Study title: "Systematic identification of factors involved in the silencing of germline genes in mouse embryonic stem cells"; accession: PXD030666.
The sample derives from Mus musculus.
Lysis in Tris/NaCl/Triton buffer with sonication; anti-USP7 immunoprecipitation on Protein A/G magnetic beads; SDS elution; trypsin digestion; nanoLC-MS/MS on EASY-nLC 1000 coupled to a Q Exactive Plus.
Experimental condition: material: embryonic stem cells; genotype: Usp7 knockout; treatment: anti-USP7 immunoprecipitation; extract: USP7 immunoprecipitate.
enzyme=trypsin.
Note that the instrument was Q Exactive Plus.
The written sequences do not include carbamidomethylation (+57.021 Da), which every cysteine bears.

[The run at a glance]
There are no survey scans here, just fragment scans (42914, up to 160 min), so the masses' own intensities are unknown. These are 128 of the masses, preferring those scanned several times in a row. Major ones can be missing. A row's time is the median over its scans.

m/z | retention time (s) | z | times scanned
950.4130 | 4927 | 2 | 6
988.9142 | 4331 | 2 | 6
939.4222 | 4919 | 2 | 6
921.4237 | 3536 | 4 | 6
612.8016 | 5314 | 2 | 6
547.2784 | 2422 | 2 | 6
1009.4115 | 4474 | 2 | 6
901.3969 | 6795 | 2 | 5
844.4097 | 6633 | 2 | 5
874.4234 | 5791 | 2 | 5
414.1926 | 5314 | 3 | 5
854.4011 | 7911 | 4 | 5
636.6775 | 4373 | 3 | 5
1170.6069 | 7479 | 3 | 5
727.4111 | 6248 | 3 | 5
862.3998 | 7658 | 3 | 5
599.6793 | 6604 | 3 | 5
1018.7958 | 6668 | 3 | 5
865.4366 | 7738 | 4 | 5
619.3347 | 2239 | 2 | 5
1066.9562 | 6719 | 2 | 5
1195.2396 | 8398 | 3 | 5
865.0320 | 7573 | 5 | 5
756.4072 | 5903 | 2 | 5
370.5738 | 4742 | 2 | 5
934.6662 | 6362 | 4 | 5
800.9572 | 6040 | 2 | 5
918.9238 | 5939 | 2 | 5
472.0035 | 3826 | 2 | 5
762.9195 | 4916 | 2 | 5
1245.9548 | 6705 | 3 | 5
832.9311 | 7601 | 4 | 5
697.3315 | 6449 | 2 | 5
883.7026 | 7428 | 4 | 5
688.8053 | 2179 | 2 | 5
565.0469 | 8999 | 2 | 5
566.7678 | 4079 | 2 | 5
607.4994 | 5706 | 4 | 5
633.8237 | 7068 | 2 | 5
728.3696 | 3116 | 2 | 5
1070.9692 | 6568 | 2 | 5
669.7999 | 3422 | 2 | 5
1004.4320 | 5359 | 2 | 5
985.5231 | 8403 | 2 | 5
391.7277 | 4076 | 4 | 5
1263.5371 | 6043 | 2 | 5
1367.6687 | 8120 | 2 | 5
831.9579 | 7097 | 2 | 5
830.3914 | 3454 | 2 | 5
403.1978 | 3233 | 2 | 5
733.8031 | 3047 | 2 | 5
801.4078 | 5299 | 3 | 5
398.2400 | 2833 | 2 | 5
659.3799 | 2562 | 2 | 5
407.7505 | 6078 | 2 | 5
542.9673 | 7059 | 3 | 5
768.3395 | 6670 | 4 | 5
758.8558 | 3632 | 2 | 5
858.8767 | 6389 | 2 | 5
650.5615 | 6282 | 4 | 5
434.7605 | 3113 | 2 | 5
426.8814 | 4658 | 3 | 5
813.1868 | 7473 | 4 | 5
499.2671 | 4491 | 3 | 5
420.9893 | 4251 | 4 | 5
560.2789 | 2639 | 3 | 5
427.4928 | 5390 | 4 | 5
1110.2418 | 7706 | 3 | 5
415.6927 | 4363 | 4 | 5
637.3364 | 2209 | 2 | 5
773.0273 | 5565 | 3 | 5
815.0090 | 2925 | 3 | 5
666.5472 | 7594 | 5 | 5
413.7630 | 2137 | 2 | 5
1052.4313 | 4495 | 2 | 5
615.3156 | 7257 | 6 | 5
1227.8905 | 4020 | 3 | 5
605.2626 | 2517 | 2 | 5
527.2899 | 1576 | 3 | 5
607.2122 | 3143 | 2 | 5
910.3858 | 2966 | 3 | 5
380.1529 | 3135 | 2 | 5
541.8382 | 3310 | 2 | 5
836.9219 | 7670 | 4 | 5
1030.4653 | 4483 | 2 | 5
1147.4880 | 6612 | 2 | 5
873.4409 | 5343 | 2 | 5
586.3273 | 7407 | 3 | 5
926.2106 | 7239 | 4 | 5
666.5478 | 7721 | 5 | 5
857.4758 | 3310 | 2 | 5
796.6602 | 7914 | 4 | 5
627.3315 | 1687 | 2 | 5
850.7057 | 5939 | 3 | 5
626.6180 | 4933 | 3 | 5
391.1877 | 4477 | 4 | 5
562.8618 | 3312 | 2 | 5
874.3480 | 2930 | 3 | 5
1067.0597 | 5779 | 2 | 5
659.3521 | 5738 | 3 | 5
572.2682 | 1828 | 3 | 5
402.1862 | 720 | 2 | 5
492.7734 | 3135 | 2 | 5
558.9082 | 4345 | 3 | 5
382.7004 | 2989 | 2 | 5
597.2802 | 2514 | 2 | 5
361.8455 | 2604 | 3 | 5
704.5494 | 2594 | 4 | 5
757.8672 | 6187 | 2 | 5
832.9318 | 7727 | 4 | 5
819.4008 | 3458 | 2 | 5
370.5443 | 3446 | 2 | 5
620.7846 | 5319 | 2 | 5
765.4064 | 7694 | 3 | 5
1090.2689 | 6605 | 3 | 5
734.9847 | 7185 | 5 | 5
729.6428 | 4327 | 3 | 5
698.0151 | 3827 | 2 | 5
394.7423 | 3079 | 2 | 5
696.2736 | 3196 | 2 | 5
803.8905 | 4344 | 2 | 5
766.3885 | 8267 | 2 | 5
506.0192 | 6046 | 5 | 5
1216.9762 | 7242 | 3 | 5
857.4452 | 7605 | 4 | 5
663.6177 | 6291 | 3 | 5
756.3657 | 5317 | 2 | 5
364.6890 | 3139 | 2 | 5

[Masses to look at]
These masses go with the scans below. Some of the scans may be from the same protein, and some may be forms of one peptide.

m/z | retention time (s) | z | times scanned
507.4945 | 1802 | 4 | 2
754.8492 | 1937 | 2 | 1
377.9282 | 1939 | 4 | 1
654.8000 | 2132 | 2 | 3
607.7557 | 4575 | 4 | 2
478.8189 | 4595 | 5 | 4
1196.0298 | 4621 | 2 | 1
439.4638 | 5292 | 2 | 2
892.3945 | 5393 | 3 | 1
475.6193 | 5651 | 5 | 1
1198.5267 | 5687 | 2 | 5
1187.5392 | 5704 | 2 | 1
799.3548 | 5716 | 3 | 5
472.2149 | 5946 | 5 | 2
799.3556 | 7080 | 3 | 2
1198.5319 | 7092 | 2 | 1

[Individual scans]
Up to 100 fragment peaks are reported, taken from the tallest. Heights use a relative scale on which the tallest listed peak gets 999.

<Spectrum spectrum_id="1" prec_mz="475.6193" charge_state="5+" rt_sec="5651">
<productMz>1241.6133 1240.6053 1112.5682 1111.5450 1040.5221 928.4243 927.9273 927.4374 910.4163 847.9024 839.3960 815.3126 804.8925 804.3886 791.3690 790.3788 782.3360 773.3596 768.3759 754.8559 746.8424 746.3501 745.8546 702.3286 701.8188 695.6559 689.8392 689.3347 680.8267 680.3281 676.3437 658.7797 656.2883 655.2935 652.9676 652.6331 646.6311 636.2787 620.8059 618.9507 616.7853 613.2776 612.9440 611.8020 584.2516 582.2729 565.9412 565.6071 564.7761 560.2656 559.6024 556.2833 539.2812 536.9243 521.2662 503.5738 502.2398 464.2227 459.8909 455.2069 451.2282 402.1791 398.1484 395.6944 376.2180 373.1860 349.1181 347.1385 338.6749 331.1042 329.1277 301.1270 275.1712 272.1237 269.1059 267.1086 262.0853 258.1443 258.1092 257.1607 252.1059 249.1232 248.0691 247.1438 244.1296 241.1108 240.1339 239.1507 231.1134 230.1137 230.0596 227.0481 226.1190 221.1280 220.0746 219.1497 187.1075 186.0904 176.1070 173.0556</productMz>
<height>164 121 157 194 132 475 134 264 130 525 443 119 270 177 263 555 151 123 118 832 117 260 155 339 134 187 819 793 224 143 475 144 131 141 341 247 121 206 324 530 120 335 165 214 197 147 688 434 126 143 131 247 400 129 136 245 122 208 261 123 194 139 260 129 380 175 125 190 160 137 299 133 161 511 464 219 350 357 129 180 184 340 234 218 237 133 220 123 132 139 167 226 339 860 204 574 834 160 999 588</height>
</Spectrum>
Identified fragments: y2 +QK (275.1712), y3 +T (376.2180), y4 +Y (539.2812), y5 +H (676.3437), y5²⁺ (338.6749), y5³⁺ (226.1190), y6 +N (790.3788), y6²⁺ (395.6944), y7 +H (927.4374), y7²⁺ (464.2227), y8 +L (1040.5221), y9²⁺ +A (556.2833), y10 +E (1240.6053), y10²⁺ (620.8059), y11²⁺ +H (689.3347), y11³⁺ (459.8909), y12²⁺ +M (754.8559), y12³⁺ (503.5738), y13²⁺ +V (804.3886), y14²⁺ +S (847.9024), y14³⁺ (565.6071), y15²⁺ +C (927.9273), y15³⁺ (618.9507), y16³⁺ +T (652.6331), b2 +GD (173.0556), b3 +V (272.1237), y2-H2O (257.1607), y2-NH3 (258.1443), y4-H2O (521.2662), y6-NH3 (773.3596), y7-NH3 (910.4163), y10-H2O²⁺ (611.8020), y11-H2O²⁺ (680.3281), y11-NH3²⁺ (680.8267), y12-H2O²⁺ (745.8546), y12-NH3²⁺ (746.3501), y14-NH3²⁺ (839.3960), b12-H2O²⁺ (658.7797), a3 (244.1296), internal SV (187.1075), internal VF-CO (219.1497), internal CS-CO (220.0746), internal FT-CO (221.1280), internal CS-H2O (230.0596), internal TQ (230.1137), internal VM (231.1134), internal MH-CO (241.1108), internal VF (247.1438), internal CS (248.0691), internal FT (249.1232), internal TC (262.0853), internal HE (267.1086), internal MH (269.1059), internal HY (301.1270), internal CSV-H2O (329.1277), internal TCS-H2O (331.1042), internal CSV (347.1385), internal TCS (349.1181), internal MHE (398.1484), internal HYT (402.1791), internal HEAL (451.2282), internal SVMH (455.2069), y14³⁺ isotope (565.9412), y16³⁺ isotope (652.9676), y11²⁺ isotope (689.8392), y13²⁺ isotope (804.8925), y10 isotope (1241.6133)
Possible sequences:
1) GDVFTCSVMHEALHNHYTQK [99%]

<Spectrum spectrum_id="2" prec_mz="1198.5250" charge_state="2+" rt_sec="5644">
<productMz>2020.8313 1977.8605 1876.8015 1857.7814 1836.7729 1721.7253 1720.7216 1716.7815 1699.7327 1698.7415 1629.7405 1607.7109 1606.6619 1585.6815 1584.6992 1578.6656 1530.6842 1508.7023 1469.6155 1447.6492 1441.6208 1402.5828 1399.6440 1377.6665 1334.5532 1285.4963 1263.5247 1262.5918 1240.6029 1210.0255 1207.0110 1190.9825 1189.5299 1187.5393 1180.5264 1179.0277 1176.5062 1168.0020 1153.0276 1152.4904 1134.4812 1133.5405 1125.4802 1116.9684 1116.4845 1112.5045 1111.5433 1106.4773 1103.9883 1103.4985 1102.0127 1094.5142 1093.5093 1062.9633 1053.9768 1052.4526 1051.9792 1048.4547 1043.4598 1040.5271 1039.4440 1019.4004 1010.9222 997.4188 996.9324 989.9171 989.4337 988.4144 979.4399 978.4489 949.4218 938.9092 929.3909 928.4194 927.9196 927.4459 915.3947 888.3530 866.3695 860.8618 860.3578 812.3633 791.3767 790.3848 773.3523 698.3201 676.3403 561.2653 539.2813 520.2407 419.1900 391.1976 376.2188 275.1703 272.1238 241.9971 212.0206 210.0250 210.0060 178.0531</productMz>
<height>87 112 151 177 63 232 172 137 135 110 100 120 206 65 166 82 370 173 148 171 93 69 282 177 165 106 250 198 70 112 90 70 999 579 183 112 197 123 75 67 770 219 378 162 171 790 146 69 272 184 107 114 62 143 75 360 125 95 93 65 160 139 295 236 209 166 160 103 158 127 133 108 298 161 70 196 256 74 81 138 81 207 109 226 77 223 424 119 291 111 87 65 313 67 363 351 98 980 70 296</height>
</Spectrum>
Compared with scan 1, this peptide measures about 21.98 Da heavier. Recurring here: that scan's b3, y2, y3, y4, y5, y6, y7 and y8. Shifted by that mass, divided by the ion's charge: scan 1's y10 to 1262.5918, y15²⁺ to 938.9092.
Identified fragments: y2 +QK (275.1703), y3 +T (376.2188), y4 +Y (539.2813), y5 +H (676.3403), y6 +N (790.3848), y7 +H (927.4459), y8 +L (1040.5271), y10 +E(+21.98)A (1262.5918), y11 +H (1399.6440), y12 +M (1530.6842), y13 +V (1629.7405), y14 +S (1716.7815), y15 +C (1876.8015), y15²⁺ (938.9092), y16 +T (1977.8605), y16²⁺ (989.4337), y17²⁺ +F (1062.9633), y18²⁺ +V (1112.5045), b3 +GDV (272.1238), b4 +F (419.1900), b5 +T (520.2407), b8 +CSV (866.3695), b9 +M (997.4188), b10 +H (1134.4812), b11 +E(+21.98) (1285.4963), b13 +AL (1469.6155), b14 +H (1606.6619), b15 +N (1720.7216), b15²⁺ (860.8618), b16 +H (1857.7814), b16²⁺ (929.3909), b17 +Y (2020.8313), b17²⁺ (1010.9222), b19²⁺ +TQ (1125.4802), y6-NH3 (773.3523), y17-H2O²⁺ (1053.9768), y18-H2O²⁺ (1103.4985), y18-NH3²⁺ (1103.9883), b18-H2O²⁺ (1052.4526), b19-H2O²⁺ (1116.4845), b19-NH3²⁺ (1116.9684), a4 (391.1976), a10 (1106.4773), a13 (1441.6208), p-H2O²⁺ (1189.5299), b15 isotope (1721.7253)
Possible sequences:
1) GDVFTCSVMHEALHNHYTQK and a sodium ion in place of a proton (+21.982 Da), position not fixed by the fragments [90%]

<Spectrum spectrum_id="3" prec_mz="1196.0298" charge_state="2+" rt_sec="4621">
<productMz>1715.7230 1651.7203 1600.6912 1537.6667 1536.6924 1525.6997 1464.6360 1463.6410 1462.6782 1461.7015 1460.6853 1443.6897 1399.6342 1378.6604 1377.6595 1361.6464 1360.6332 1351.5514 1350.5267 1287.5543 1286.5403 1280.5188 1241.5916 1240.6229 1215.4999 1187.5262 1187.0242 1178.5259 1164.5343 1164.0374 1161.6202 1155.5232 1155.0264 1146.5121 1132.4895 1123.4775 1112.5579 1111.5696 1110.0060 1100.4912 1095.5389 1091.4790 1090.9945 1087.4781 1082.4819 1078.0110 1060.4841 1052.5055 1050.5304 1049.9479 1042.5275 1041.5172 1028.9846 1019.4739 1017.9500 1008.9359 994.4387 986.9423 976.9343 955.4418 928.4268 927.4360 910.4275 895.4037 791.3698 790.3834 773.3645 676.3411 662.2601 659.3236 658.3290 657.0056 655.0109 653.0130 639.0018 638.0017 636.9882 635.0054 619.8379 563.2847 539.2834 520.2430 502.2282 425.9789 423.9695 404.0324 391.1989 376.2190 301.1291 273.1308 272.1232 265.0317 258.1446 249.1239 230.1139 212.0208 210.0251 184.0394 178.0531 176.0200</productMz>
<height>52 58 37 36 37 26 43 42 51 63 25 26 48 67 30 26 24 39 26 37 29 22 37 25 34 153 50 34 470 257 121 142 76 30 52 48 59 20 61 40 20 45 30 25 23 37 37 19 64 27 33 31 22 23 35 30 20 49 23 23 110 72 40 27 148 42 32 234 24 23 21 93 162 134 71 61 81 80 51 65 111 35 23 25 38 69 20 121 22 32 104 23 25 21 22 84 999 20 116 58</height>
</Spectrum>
Compared with scan 1, this peptide measures about 16.98 Da heavier. Recurring here: scan 1's b3, y3, y4 and y5.
Identified fragments: y3 +TQK (376.2190), y4 +Y (539.2834), y5 +H (676.3411), y6 +N(+0.98) (791.3698), y7 +H (928.4268), y8 +L (1041.5172), y9 +A (1112.5579), y10 +E (1241.5916), y11 +H (1378.6604), y12 +M(+15.99) (1525.6997), y16²⁺ (986.9423), y17²⁺ +F (1060.4841), y18²⁺ +V (1110.0060), b3 +GDV (272.1232), b5 +FT (520.2430), b12 (1350.5267), b13 +L (1463.6410), b14 +H (1600.6912), b15 +N(+0.98) (1715.7230), y2-NH3 (258.1446), y5-H2O (658.3290), y5-NH3 (659.3236), y6-H2O (773.3645), y7-H2O (910.4275), y9-NH3 (1095.5389), y11-H2O (1360.6332), y11-NH3 (1361.6464), y18-CH4SO²⁺ (1078.0110), b5-H2O (502.2282), b6-H2O (662.2601), b13-CH4SO (1399.6342), b14-CH4SO (1536.6924), b15-CH4SO (1651.7203), b18-H2O²⁺ (1049.9479), p-CH4SO²⁺ (1164.0374), p-H2O²⁺ (1187.0242), p-NH3²⁺ (1187.5262), y8 isotope (1042.5275), p-CH4SO²⁺ isotope (1164.5343), b13 isotope (1464.6360)
Possible sequences:
1) GDVFTCSVM(+15.99)HEALHN(+0.98)HYTQK [99%]

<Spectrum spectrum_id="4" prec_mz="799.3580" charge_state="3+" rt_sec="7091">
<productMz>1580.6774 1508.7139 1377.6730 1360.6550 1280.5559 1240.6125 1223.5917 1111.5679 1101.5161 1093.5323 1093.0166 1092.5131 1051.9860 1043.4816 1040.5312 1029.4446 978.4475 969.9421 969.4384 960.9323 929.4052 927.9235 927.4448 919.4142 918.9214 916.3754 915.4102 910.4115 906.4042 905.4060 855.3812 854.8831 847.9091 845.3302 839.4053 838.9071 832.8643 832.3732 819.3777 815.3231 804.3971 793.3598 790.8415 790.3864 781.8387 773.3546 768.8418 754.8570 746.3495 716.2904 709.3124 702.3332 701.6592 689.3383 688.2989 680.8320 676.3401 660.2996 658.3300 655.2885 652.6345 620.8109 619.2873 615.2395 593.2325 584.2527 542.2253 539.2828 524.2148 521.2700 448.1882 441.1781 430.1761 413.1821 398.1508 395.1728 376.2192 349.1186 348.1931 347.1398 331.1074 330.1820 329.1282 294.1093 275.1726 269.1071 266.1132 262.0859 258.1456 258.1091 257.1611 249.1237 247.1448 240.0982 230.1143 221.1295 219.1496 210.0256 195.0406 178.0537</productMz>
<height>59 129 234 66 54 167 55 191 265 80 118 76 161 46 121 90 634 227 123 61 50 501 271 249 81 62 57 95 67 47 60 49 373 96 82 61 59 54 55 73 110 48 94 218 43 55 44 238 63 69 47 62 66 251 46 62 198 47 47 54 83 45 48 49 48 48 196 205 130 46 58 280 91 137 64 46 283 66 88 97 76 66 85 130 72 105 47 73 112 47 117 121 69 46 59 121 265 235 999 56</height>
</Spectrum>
Same neutral mass as scan 2, at another charge, but 24 min later. A modification may sit on another residue here, which would move the fragments between the two sites. Shared peaks include scan 2's b16²⁺, y2, y3, y4, y5, y6, y7 and y8.
Identified fragments: y2 +QK (275.1726), y3 +T (376.2192), y4 +Y (539.2828), y5 +H (676.3401), y6 +N (790.3864), y7 +H (927.4448), y8 +L (1040.5312), y9 +A (1111.5679), y10 +E (1240.6125), y10²⁺ (620.8109), y11 +H (1377.6730), y11²⁺ (689.3383), y12 +M (1508.7139), y12²⁺ (754.8570), y13²⁺ +V (804.3971), y14²⁺ +S (847.9091), y15²⁺ +C (927.9235), y16²⁺ +T (978.4475), y17²⁺ +F (1051.9860), y17³⁺ (701.6592), y18²⁺ +V (1101.5161), b2 +GD(+21.98) (195.0406), b3 +V (294.1093), b4 +F (441.1781), b5 +T (542.2253), b16²⁺ (929.4052), y2-H2O (257.1611), y2-NH3 (258.1456), y4-H2O (521.2700), y5-H2O (658.3300), y6-NH3 (773.3546), y7-NH3 (910.4115), y10-NH3 (1223.5917), y11-NH3 (1360.6550), y11-NH3²⁺ (680.8320), y12-NH3²⁺ (746.3495), y14-H2O²⁺ (838.9071), y14-NH3²⁺ (839.4053), y15-H2O²⁺ (918.9214), y15-NH3²⁺ (919.4142), y16-H2O²⁺ (969.4384), y16-NH3²⁺ (969.9421), y17-NH3²⁺ (1043.4816), y18-H2O²⁺ (1092.5131), y18-NH3²⁺ (1093.0166), b5-H2O (524.2148), a3 (266.1132), a4 (413.1821), p-H2O³⁺ (793.3598), internal VF-CO (219.1496), internal FT-CO (221.1295), internal TQ (230.1143), internal VF (247.1448), internal FT (249.1237), internal TC (262.0859), internal MH (269.1071), internal CSV-H2O (329.1282), internal VFT-H2O (330.1820), internal TCS-H2O (331.1074), internal CSV (347.1398), internal VFT (348.1931), internal TCS (349.1186), internal MHE (398.1508), internal TCSV (448.1882)
Possible sequences:
1) GDVFTCSVMHEALHNHYTQK + a sodium ion in place of a proton (+21.982 Da) (site open) [90%]

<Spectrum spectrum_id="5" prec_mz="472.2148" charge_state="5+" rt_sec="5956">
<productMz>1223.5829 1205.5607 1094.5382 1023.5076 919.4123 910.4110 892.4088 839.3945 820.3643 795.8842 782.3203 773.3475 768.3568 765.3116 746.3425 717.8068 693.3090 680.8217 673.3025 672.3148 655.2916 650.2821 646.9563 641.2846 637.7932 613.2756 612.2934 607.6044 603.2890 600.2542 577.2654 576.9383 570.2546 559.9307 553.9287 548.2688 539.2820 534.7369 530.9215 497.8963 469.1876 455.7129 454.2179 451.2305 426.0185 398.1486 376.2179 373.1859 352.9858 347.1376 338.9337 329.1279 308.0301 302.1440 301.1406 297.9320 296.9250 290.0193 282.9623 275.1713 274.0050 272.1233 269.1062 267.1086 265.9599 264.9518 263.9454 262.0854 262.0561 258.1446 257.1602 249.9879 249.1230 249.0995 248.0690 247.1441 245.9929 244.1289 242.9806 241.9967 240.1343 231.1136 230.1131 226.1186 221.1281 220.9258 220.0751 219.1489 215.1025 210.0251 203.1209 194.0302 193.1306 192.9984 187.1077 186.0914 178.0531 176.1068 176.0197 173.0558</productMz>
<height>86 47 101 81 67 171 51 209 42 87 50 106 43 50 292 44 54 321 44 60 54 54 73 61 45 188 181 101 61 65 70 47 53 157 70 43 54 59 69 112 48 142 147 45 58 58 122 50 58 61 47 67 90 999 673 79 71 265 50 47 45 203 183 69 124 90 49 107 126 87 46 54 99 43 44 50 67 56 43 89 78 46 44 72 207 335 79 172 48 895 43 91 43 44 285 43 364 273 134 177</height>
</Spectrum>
Relative to scan 1, the neutral mass is about 17.02 Da lighter. Recurring here: scan 1's b2, b3, y2, y3, y4 and y5³⁺. Shifted by that mass, divided by the ion's charge: scan 1's y7 to 910.4110, y7²⁺ to 455.7129, y8 to 1023.5076, y10 to 1223.5829, y10²⁺ to 612.2934.
Identified fragments: y2 +QK (275.1713), y3 +T (376.2179), y4 +Y (539.2820), y5³⁺ +H (226.1186), y7 +HN(-17.03) (910.4110), y7²⁺ (455.7129), y8 +L (1023.5076), y9 +A (1094.5382), y10 +E (1223.5829), y10²⁺ (612.2934), y11²⁺ +H (680.8217), y11³⁺ (454.2179), y12²⁺ +M (746.3425), y12³⁺ (497.8963), y13²⁺ +V (795.8842), y13³⁺ (530.9215), y14²⁺ +S (839.3945), y14³⁺ (559.9307), y15²⁺ +C (919.4123), y15³⁺ (613.2756), y16³⁺ +T (646.9563), b2 +GD (173.0558), b3 +V (272.1233), y2-H2O (257.1602), y2-NH3 (258.1446), y7-H2O (892.4088), y10-H2O (1205.5607), y10-H2O²⁺ (603.2890), y11-NH3²⁺ (672.3148), a3 (244.1289), internal CSV-H2O (329.1279), internal CSV (347.1376), internal MHE (398.1486), internal HEAL (451.2305), internal MHEA (469.1876)
Possible sequences:
1) GDVFTCSVMHEALHN(-17.03)HYTQK [70%]

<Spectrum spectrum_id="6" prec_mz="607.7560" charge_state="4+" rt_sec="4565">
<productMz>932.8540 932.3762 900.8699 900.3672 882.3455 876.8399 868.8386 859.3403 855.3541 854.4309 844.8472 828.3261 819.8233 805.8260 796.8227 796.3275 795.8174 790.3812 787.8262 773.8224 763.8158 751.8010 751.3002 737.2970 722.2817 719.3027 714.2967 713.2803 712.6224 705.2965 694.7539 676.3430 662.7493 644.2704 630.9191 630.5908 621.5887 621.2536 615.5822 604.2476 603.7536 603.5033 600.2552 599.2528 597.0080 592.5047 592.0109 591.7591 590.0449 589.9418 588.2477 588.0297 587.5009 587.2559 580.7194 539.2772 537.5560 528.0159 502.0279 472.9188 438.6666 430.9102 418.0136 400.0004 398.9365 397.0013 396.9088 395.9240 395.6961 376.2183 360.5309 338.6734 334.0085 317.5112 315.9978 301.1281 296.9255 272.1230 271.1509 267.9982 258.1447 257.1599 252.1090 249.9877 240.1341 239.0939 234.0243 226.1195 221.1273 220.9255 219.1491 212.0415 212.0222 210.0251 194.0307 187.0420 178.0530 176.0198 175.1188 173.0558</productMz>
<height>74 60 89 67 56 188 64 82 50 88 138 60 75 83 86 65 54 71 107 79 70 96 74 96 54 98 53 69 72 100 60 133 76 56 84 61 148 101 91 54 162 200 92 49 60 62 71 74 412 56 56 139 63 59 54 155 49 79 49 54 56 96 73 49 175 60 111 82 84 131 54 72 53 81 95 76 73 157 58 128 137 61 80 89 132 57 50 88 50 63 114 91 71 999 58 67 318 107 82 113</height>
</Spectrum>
Identified fragments: y3 +TQK (376.2183), y4 +Y (539.2772), y5 +H (676.3430), y5²⁺ (338.6734), y5³⁺ (226.1195), y6 +N (790.3812), y6²⁺ (395.6961), b2 +GD (173.0558), b3 +V (272.1230), b12²⁺ (694.7539), b13²⁺ +L (751.3002), b14²⁺ +H (819.8233), b15²⁺ +N (876.8399), b16³⁺ +H (630.5908), y2-H2O (257.1599), y2-NH3 (258.1447), p-CH4SO⁴⁺ (591.7591), p-NH3⁴⁺ (603.5033), p-CH4SO⁴⁺ isotope (592.0109), p-NH3⁴⁺ isotope (603.7536), b13²⁺ isotope (751.8010)
Possible sequences:
1) GDVFTCSVM(+15.99)HEALHNHYTQK + a calcium ion in place of two protons (+37.947 Da) (site open) [40%]

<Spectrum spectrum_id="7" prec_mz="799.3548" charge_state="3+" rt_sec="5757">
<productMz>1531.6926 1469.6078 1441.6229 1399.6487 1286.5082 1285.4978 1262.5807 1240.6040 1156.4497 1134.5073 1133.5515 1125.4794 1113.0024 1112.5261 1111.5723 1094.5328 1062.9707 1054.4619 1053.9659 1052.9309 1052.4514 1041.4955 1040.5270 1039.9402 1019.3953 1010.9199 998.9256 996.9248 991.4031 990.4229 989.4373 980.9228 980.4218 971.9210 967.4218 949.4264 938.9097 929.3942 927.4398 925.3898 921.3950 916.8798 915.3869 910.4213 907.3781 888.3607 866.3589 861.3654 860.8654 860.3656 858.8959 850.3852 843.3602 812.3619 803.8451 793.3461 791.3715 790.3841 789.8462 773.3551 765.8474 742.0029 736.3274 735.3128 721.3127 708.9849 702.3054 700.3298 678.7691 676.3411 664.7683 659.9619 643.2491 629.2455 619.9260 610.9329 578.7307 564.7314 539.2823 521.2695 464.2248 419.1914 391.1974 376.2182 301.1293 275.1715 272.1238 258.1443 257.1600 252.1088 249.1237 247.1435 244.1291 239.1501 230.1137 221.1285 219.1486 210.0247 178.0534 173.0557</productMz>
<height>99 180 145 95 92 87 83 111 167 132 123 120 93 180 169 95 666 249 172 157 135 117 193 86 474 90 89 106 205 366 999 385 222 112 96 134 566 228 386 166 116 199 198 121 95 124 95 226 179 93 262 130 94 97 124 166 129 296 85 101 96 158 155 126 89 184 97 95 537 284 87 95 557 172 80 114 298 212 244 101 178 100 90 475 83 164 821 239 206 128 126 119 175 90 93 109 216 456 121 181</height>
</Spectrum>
Identified fragments: no assignments
Possible sequences: not identified

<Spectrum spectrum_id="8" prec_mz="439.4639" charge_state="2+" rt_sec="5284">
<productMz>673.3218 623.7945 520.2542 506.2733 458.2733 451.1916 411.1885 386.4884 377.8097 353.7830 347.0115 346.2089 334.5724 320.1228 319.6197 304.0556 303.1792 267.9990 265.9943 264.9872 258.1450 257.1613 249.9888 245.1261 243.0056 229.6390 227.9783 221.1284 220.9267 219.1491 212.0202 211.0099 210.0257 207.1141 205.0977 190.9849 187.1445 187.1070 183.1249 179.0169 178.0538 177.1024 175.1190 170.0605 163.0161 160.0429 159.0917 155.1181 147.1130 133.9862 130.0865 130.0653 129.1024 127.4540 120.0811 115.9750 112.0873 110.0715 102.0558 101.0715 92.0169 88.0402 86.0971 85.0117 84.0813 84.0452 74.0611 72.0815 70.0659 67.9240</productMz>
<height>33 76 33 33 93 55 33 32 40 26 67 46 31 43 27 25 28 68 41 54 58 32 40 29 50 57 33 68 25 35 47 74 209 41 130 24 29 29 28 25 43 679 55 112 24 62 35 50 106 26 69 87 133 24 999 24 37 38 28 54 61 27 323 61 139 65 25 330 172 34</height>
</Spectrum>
Identified fragments: no assignments
Possible sequences: no confident match

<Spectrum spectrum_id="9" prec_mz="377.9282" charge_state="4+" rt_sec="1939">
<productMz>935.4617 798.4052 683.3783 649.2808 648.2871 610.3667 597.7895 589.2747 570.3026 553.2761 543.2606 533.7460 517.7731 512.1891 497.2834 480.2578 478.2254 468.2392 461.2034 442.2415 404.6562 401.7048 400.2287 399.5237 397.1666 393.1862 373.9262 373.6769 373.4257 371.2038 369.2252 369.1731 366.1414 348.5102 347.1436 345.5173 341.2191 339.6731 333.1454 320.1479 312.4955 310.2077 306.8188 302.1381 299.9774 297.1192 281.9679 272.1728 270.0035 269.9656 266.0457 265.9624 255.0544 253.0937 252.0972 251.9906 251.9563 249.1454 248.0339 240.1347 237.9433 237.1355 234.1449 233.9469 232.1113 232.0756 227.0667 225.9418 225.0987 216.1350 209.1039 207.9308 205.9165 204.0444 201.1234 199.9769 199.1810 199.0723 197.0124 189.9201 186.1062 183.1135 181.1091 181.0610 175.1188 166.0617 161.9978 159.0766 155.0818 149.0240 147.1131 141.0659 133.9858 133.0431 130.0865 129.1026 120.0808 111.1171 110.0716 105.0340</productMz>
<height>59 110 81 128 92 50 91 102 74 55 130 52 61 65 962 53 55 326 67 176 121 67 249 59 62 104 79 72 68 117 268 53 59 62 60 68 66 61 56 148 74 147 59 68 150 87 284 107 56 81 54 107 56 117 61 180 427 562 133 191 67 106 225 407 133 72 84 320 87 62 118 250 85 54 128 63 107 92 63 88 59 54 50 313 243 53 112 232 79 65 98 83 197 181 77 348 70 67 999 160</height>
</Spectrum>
Identified fragments: y1 +K (147.1131), y2 +S (234.1449), y3 +H (371.2038), y3²⁺ (186.1062), y4 +A (442.2415), y5 +Q (570.3026), y6 +L (683.3783), y7 +D (798.4052), y8 +H (935.4617), y8²⁺ (468.2392), y8³⁺ (312.4955), y9²⁺ +V (517.7731), y9³⁺ (345.5173), y10²⁺ +C (597.7895), y1-H2O (129.1026), y1-NH3 (130.0865), y2-H2O (216.1350), y5-NH3 (553.2761), y10-NH3²⁺ (589.2747), b2-NH3 (227.0667), b3-H2O (297.1192), b6-H2O²⁺ (347.1436), b7-H2O²⁺ (404.6562), b8-H2O²⁺ (461.2034), p-H2O⁴⁺ (373.4257), p-NH3⁴⁺ (373.6769), internal CVH (397.1666), internal CVHD (512.1891), imm H (110.0716), imm C(cam) (133.0431), p-NH3⁴⁺ isotope (373.9262)
Possible sequences:
1) QDACVHDLQAHSK [99%]
Source protein: F-box-like/WD repeat-containing protein TBL1X (Tbl1x, Q9QXE7)

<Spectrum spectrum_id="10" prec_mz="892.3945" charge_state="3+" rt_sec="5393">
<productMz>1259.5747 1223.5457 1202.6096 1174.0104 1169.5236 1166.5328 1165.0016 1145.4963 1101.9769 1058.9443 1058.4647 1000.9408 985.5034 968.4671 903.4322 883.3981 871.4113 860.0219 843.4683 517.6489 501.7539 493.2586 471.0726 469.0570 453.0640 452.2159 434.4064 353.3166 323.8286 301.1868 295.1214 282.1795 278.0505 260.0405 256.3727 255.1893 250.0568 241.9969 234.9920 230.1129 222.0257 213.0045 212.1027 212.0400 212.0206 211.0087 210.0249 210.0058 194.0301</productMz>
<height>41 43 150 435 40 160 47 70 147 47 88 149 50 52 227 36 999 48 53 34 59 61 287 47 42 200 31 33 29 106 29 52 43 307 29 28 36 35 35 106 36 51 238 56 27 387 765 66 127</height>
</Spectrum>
Identified fragments: y8 (985.5034), y8²⁺ (493.2586), y15²⁺ (871.4113), y18²⁺ +SGD (1000.9408), y19²⁺ +D (1058.4647), y20²⁺ +S (1101.9769), y21²⁺ +S (1145.4963), y22²⁺ +G (1174.0104), y23²⁺ +V (1223.5457), b3 +ASA (230.1129), y8-NH3 (968.4671), y22-H2O²⁺ (1165.0016), b3-H2O (212.1027)
Possible sequences:
1) ASAVGSSDSGDPGCLEAEPGELERER [90%]
Source protein: Myosin phosphatase Rho-interacting protein (Mprip, P97434)

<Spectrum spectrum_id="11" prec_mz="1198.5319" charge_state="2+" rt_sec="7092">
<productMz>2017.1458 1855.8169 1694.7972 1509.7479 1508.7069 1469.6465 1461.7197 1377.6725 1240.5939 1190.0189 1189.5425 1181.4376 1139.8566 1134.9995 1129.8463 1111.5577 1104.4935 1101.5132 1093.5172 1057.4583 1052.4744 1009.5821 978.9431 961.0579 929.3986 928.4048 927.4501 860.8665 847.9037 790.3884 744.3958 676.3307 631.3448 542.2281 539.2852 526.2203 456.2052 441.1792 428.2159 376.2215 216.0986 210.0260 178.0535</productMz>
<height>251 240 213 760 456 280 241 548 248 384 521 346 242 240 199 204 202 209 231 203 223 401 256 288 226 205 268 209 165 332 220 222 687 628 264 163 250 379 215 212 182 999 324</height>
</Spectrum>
Same neutral mass as scan 4, in a different charge state and at about the same time. Shared peaks include that scan's y6, y7, y9, y10, y11, y12, y14²⁺ and y18²⁺.
Identified fragments: y3 +TQK (376.2215), y4 +Y (539.2852), y5 +H (676.3307), y6 +N (790.3884), y7 +H (927.4501), y9 +AL (1111.5577), y10 +E (1240.5939), y11 +H (1377.6725), y12 +M (1508.7069), y14 +SV (1694.7972), y14²⁺ (847.9037), y18²⁺ (1101.5132), b4 (441.1792), b5 +T (542.2281), b15²⁺ (860.8665), b16²⁺ +H (929.3986), p-H2O²⁺ (1189.5425), p-NH3²⁺ (1190.0189)
Possible sequences:
1) GDVFTCSVMHEALHNHYTQK + a sodium ion in place of a proton (+21.982 Da) (site open) [90%]

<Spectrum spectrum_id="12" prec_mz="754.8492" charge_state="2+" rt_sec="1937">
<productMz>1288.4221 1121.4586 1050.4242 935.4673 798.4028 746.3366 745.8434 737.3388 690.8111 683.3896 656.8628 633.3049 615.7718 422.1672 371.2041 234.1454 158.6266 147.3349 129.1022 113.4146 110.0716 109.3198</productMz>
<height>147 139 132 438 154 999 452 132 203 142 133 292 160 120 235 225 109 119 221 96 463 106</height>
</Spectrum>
The same neutral mass as scan 9, in a different charge state and at about the same time. The peaks in common include scan 9's y2, y3, y6, y7 and y8.
Identified fragments: y2 +SK (234.1454), y3 +H (371.2041), y6 +LQA (683.3896), y7 +D (798.4028), y8 +H (935.4673), y11²⁺ +ACV (633.3049), y12²⁺ +D (690.8111), y1-H2O (129.1022), b9-NH3 (1050.4242), b10-NH3 (1121.4586), p-H2O²⁺ (745.8434), p-NH3²⁺ (746.3366), imm H (110.0716)
Possible sequences:
1) QDACVHDLQAHSK [99%]
Source protein: F-box-like/WD repeat-containing protein TBL1X (Tbl1x, Q9QXE7)

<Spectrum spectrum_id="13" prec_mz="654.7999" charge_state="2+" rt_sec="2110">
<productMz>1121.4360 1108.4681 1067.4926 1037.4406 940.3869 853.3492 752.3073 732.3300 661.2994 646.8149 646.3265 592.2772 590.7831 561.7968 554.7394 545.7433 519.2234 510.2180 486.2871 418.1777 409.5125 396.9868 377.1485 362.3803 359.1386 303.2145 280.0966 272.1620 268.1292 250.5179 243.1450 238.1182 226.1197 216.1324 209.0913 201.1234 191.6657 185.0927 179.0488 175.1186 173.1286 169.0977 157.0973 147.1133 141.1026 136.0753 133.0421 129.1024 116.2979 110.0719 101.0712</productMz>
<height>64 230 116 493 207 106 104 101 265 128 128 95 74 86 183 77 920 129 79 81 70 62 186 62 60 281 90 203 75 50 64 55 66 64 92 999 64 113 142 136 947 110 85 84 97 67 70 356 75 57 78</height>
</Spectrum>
Identified fragments: y1 +C (179.0488), y2 +T (280.0966), y3 +P (377.1485), y5 +SK (592.2772), y6 +C (752.3073), y7 +T (853.3492), y8 +S (940.3869), y9 +P (1037.4406), y9²⁺ (519.2234), y10 +A (1108.4681), y10²⁺ (554.7394), b2 +TV (201.1234), b3 +A (272.1620), y3-H2O (359.1386), y7-H2O²⁺ (418.1777), y9-H2O²⁺ (510.2180), a2 (173.1286), internal AP-CO (141.1026), internal PS-CO (157.0973), internal AP (169.0977), internal PS (185.0927), internal SK (216.1324), internal PSTCSK (661.2994), imm C(cam) (133.0421)
Possible sequences:
1) TVAPSTCSKPTC [99%]

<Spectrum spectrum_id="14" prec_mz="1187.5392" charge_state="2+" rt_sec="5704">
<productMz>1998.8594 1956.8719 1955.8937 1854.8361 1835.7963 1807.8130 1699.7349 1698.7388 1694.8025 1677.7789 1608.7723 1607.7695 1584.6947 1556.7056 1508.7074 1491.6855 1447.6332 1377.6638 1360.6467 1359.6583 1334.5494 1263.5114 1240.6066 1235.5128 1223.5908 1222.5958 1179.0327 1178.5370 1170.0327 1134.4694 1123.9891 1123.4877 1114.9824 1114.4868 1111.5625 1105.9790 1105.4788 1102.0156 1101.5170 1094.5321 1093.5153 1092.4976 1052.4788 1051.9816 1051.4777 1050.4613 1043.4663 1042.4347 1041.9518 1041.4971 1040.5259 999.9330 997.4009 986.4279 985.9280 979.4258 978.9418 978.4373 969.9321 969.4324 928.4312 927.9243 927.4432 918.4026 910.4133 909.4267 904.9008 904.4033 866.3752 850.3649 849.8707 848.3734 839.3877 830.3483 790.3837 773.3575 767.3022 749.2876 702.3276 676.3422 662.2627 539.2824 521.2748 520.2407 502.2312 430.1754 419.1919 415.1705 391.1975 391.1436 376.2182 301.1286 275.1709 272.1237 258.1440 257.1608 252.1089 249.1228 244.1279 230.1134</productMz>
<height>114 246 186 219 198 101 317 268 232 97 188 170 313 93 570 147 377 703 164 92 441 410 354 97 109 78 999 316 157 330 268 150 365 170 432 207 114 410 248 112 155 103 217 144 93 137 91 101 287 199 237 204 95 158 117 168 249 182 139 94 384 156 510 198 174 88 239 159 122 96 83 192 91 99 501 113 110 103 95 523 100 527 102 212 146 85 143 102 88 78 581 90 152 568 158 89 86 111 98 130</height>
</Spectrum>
Same neutral mass as scan 1, in a different charge state. The peaks in common include that scan's y3, y4, y5, y6, y7, y8, y10 and y15²⁺.
Identified fragments: y2 +QK (275.1709), y3 +T (376.2182), y4 +Y (539.2824), y5 +H (676.3422), y6 +N (790.3837), y7 +H (927.4432), y8 +L (1040.5259), y9 +A (1111.5625), y10 +E (1240.6066), y11 +H (1377.6638), y12 +M (1508.7074), y13 +V (1607.7695), y14 +S (1694.8025), y15 +C (1854.8361), y15²⁺ (927.9243), y16 +T (1955.8937), y16²⁺ (978.4373), y17²⁺ +F (1051.9816), y18²⁺ +V (1101.5170), b3 +GDV (272.1237), b4 +F (419.1919), b5 +T (520.2407), b7 +CS (767.3022), b8 +V (866.3752), b10 +MH (1134.4694), b11 +E (1263.5114), b12 +A (1334.5494), b13 +L (1447.6332), b14 +H (1584.6947), b15 +N (1698.7388), b15²⁺ (849.8707), b16 +H (1835.7963), b16²⁺ (918.4026), b17 +Y (1998.8594), b17²⁺ (999.9330), b18²⁺ +T (1050.4613), b19²⁺ +Q (1114.4868), y2-H2O (257.1608), y2-NH3 (258.1440), y4-H2O (521.2748), y6-NH3 (773.3575), y7-H2O (909.4267), y7-NH3 (910.4133), y9-NH3 (1094.5321), y10-H2O (1222.5958), y10-NH3 (1223.5908), y11-H2O (1359.6583), y11-NH3 (1360.6467), y12-NH3 (1491.6855), y14-NH3 (1677.7789), y14-NH3²⁺ (839.3877), y16-H2O²⁺ (969.4324), y16-NH3²⁺ (969.9321), y17-NH3²⁺ (1043.4663), b5-H2O (502.2312), b6-H2O (662.2627), b7-H2O (749.2876), b18-NH3²⁺ (1041.9518), b19-H2O²⁺ (1105.4788), b19-NH3²⁺ (1105.9790), a3 (244.1279), a4 (391.1975), a11 (1235.5128), a14 (1556.7056), p-H2O²⁺ (1178.5370), p-NH3²⁺ (1179.0327), internal TQ (230.1134), internal FT (249.1228), internal HN (252.1089), internal HY (301.1286), internal NHY (415.1705), b15²⁺ isotope (850.3649), y16²⁺ isotope (978.9418), y17²⁺ isotope (1052.4788), y18²⁺ isotope (1102.0156), b19²⁺ isotope (1114.9824), y13 isotope (1608.7723), b15 isotope (1699.7349)
Possible sequences:
1) GDVFTCSVMHEALHNHYTQK [99%]

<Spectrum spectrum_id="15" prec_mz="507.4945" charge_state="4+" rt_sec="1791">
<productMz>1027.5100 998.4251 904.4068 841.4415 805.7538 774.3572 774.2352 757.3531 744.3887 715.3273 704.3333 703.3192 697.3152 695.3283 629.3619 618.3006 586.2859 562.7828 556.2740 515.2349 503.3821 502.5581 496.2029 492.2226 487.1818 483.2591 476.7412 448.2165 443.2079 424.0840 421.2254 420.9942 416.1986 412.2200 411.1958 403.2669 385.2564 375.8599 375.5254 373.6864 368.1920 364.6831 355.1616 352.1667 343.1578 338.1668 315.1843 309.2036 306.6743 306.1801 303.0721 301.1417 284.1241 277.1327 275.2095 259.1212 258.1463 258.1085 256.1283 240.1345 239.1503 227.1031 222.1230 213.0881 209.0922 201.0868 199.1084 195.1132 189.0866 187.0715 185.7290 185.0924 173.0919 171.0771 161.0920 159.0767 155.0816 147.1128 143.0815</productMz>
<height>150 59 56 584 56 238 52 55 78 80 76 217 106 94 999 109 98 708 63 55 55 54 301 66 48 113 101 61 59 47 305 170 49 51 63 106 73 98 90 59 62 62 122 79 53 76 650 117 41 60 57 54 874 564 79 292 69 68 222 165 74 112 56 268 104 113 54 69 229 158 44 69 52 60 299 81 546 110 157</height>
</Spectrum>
Identified fragments: y1 +K (147.1128), y2 +K (275.2095), y3 +Q (403.2669), y5 +PE (629.3619), y5²⁺ (315.1843), y6 +D (744.3887), y7 +P (841.4415), y7²⁺ (421.2254), y9 +GE (1027.5100), y10²⁺ +P (562.7828), y10³⁺ (375.5254), b2 +ST (189.0866), b6 (703.3192), b6²⁺ (352.1667), b7 +A (774.3572), y3-H2O (385.2564), y4-NH3²⁺ (258.1463), y5-H2O²⁺ (306.1801), y5-NH3²⁺ (306.6743), y7-H2O²⁺ (412.2200), y8-H2O²⁺ (476.7412), y11-H2O²⁺ (618.3006), b2-H2O (171.0771), b5-H2O (556.2740), b6-H2O²⁺ (343.1578), b9-NH3²⁺ (492.2226), a2 (161.0920), internal PG (155.0816), internal GE-CO (159.0767), internal EA-CO (173.0919), internal PD-CO (185.0924), internal GE (187.0715), internal EP-CO (199.1084), internal EA (201.0868), internal EP-H2O (209.0922), internal PD (213.0881), internal EP (227.1031), internal QE (258.1085), internal EPG (284.1241), internal PEQ (355.1616), internal PEQK (483.2591), internal PGEPD (496.2029), y10³⁺ isotope (375.8599)
Possible sequences:
1) STEKQEAEPGEPDPEQKK [99%]
Source protein: Myosin phosphatase Rho-interacting protein (Mprip, P97434)

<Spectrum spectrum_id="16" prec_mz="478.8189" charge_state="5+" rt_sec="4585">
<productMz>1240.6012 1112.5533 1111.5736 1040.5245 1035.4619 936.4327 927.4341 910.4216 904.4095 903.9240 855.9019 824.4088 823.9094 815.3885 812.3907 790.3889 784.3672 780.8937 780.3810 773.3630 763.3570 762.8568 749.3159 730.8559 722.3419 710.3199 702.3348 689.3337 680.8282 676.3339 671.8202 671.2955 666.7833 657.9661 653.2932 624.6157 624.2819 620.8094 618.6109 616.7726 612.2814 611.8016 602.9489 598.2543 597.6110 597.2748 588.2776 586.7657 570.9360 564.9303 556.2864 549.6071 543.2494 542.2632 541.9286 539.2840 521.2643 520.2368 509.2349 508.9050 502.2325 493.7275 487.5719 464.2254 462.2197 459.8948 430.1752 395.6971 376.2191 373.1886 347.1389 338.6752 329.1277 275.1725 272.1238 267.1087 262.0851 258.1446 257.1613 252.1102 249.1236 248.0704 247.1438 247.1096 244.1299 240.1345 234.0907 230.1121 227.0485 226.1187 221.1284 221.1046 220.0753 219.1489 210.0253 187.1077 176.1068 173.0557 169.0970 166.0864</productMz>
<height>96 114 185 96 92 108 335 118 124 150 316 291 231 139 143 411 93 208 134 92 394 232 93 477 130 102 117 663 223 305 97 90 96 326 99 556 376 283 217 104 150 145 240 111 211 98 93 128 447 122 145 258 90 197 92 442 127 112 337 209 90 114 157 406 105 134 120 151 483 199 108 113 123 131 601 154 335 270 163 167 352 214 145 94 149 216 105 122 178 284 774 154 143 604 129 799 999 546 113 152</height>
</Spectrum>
Against scan 3, the neutral mass is about 0.99 Da lighter. Recurring here: scan 3's b3, b5, y3, y4 and y5. Shifted by that mass: that scan's y6 to 790.3889, y7 to 927.4341, y8 to 1040.5245, y9 to 1111.5736, y10 to 1240.6012.
Identified fragments: y2 +QK (275.1725), y3 +T (376.2191), y4 +Y (539.2840), y5 +H (676.3339), y5²⁺ (338.6752), y5³⁺ (226.1187), y6 +N (790.3889), y6²⁺ (395.6971), y7 +H (927.4341), y7²⁺ (464.2254), y8 +L (1040.5245), y9 +A (1111.5736), y9²⁺ (556.2864), y10 +E (1240.6012), y10²⁺ (620.8094), y11²⁺ +H (689.3337), y11³⁺ (459.8948), y12²⁺ +M(+15.99) (762.8568), y12³⁺ (508.9050), y13²⁺ +V (812.3907), y13³⁺ (541.9286), y14²⁺ +S (855.9019), y14³⁺ (570.9360), y15³⁺ +C (624.2819), y16³⁺ +T (657.9661), b2 +GD (173.0557), b3 +V (272.1238), b5 +FT (520.2368), y2-H2O (257.1613), y2-NH3 (258.1446), y4-H2O (521.2643), y6-NH3 (773.3630), y7-NH3 (910.4216), y10-H2O²⁺ (611.8016), y11-NH3²⁺ (680.8282), y12-CH4SO²⁺ (730.8559), y14-CH4SO²⁺ (823.9094), b5-H2O (502.2325), b12-H2O²⁺ (666.7833), a3 (244.1299), internal SV-H2O (169.0970), internal SV (187.1077), internal VF-CO (219.1489), internal CS-CO (220.0753), internal FT-CO (221.1284), internal TQ (230.1121), internal TC-CO (234.0907), internal VM(+15.99) (247.1096), internal VF (247.1438), internal CS (248.0704), internal FT (249.1236), internal HN (252.1102), internal TC (262.0851), internal HE (267.1087), internal CSV-H2O (329.1277), internal CSV (347.1389), y12³⁺ isotope (509.2349), y15³⁺ isotope (624.6157), y12²⁺ isotope (763.3570), y14-CH4SO²⁺ isotope (824.4088)
Possible sequences:
1) GDVFTCSVM(+15.99)HEALHNHYTQK [99%]

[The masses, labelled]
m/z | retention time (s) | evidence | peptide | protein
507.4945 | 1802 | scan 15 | STEKQEAEPGEPDPEQKK | Mprip
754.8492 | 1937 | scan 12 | QDACVHDLQAHSK | Tbl1x
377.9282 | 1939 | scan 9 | QDACVHDLQAHSK | Tbl1x
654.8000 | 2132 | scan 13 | TVAPSTCSKPTC | -
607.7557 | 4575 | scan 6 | GDVFTCSVM(+15.99)HEALHNHYTQK plus a calcium ion in place of two protons (+37.947 Da), site not determined (only a guess) | -
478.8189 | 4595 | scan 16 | GDVFTCSVM(+15.99)HEALHNHYTQK | -
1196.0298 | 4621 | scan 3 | GDVFTCSVM(+15.99)HEALHN(+0.98)HYTQK | -
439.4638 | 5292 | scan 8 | unassigned | -
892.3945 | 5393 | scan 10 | ASAVGSSDSGDPGCLEAEPGELERER | Mprip
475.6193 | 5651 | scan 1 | GDVFTCSVMHEALHNHYTQK | -
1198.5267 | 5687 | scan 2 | GDVFTCSVMHEALHNHYTQK, carrying a sodium ion in place of a proton (+21.982 Da) at an undetermined site | -
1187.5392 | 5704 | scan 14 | GDVFTCSVMHEALHNHYTQK | -
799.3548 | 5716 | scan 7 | unassigned | -
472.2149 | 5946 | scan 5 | GDVFTCSVMHEALHN(-17.03)HYTQK (uncertain) | -
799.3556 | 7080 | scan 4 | GDVFTCSVMHEALHNHYTQK plus a sodium ion in place of a proton (+21.982 Da), site not determined | -
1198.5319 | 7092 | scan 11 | GDVFTCSVMHEALHNHYTQK with a sodium ion in place of a proton (+21.982 Da) (unlocalised) | -

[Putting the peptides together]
- Scans 10 and 15: 2 peptides of Myosin phosphatase Rho-interacting protein (Mprip, P97434). These scans cover residues 509-526 and 558-583 of its 1024 residues.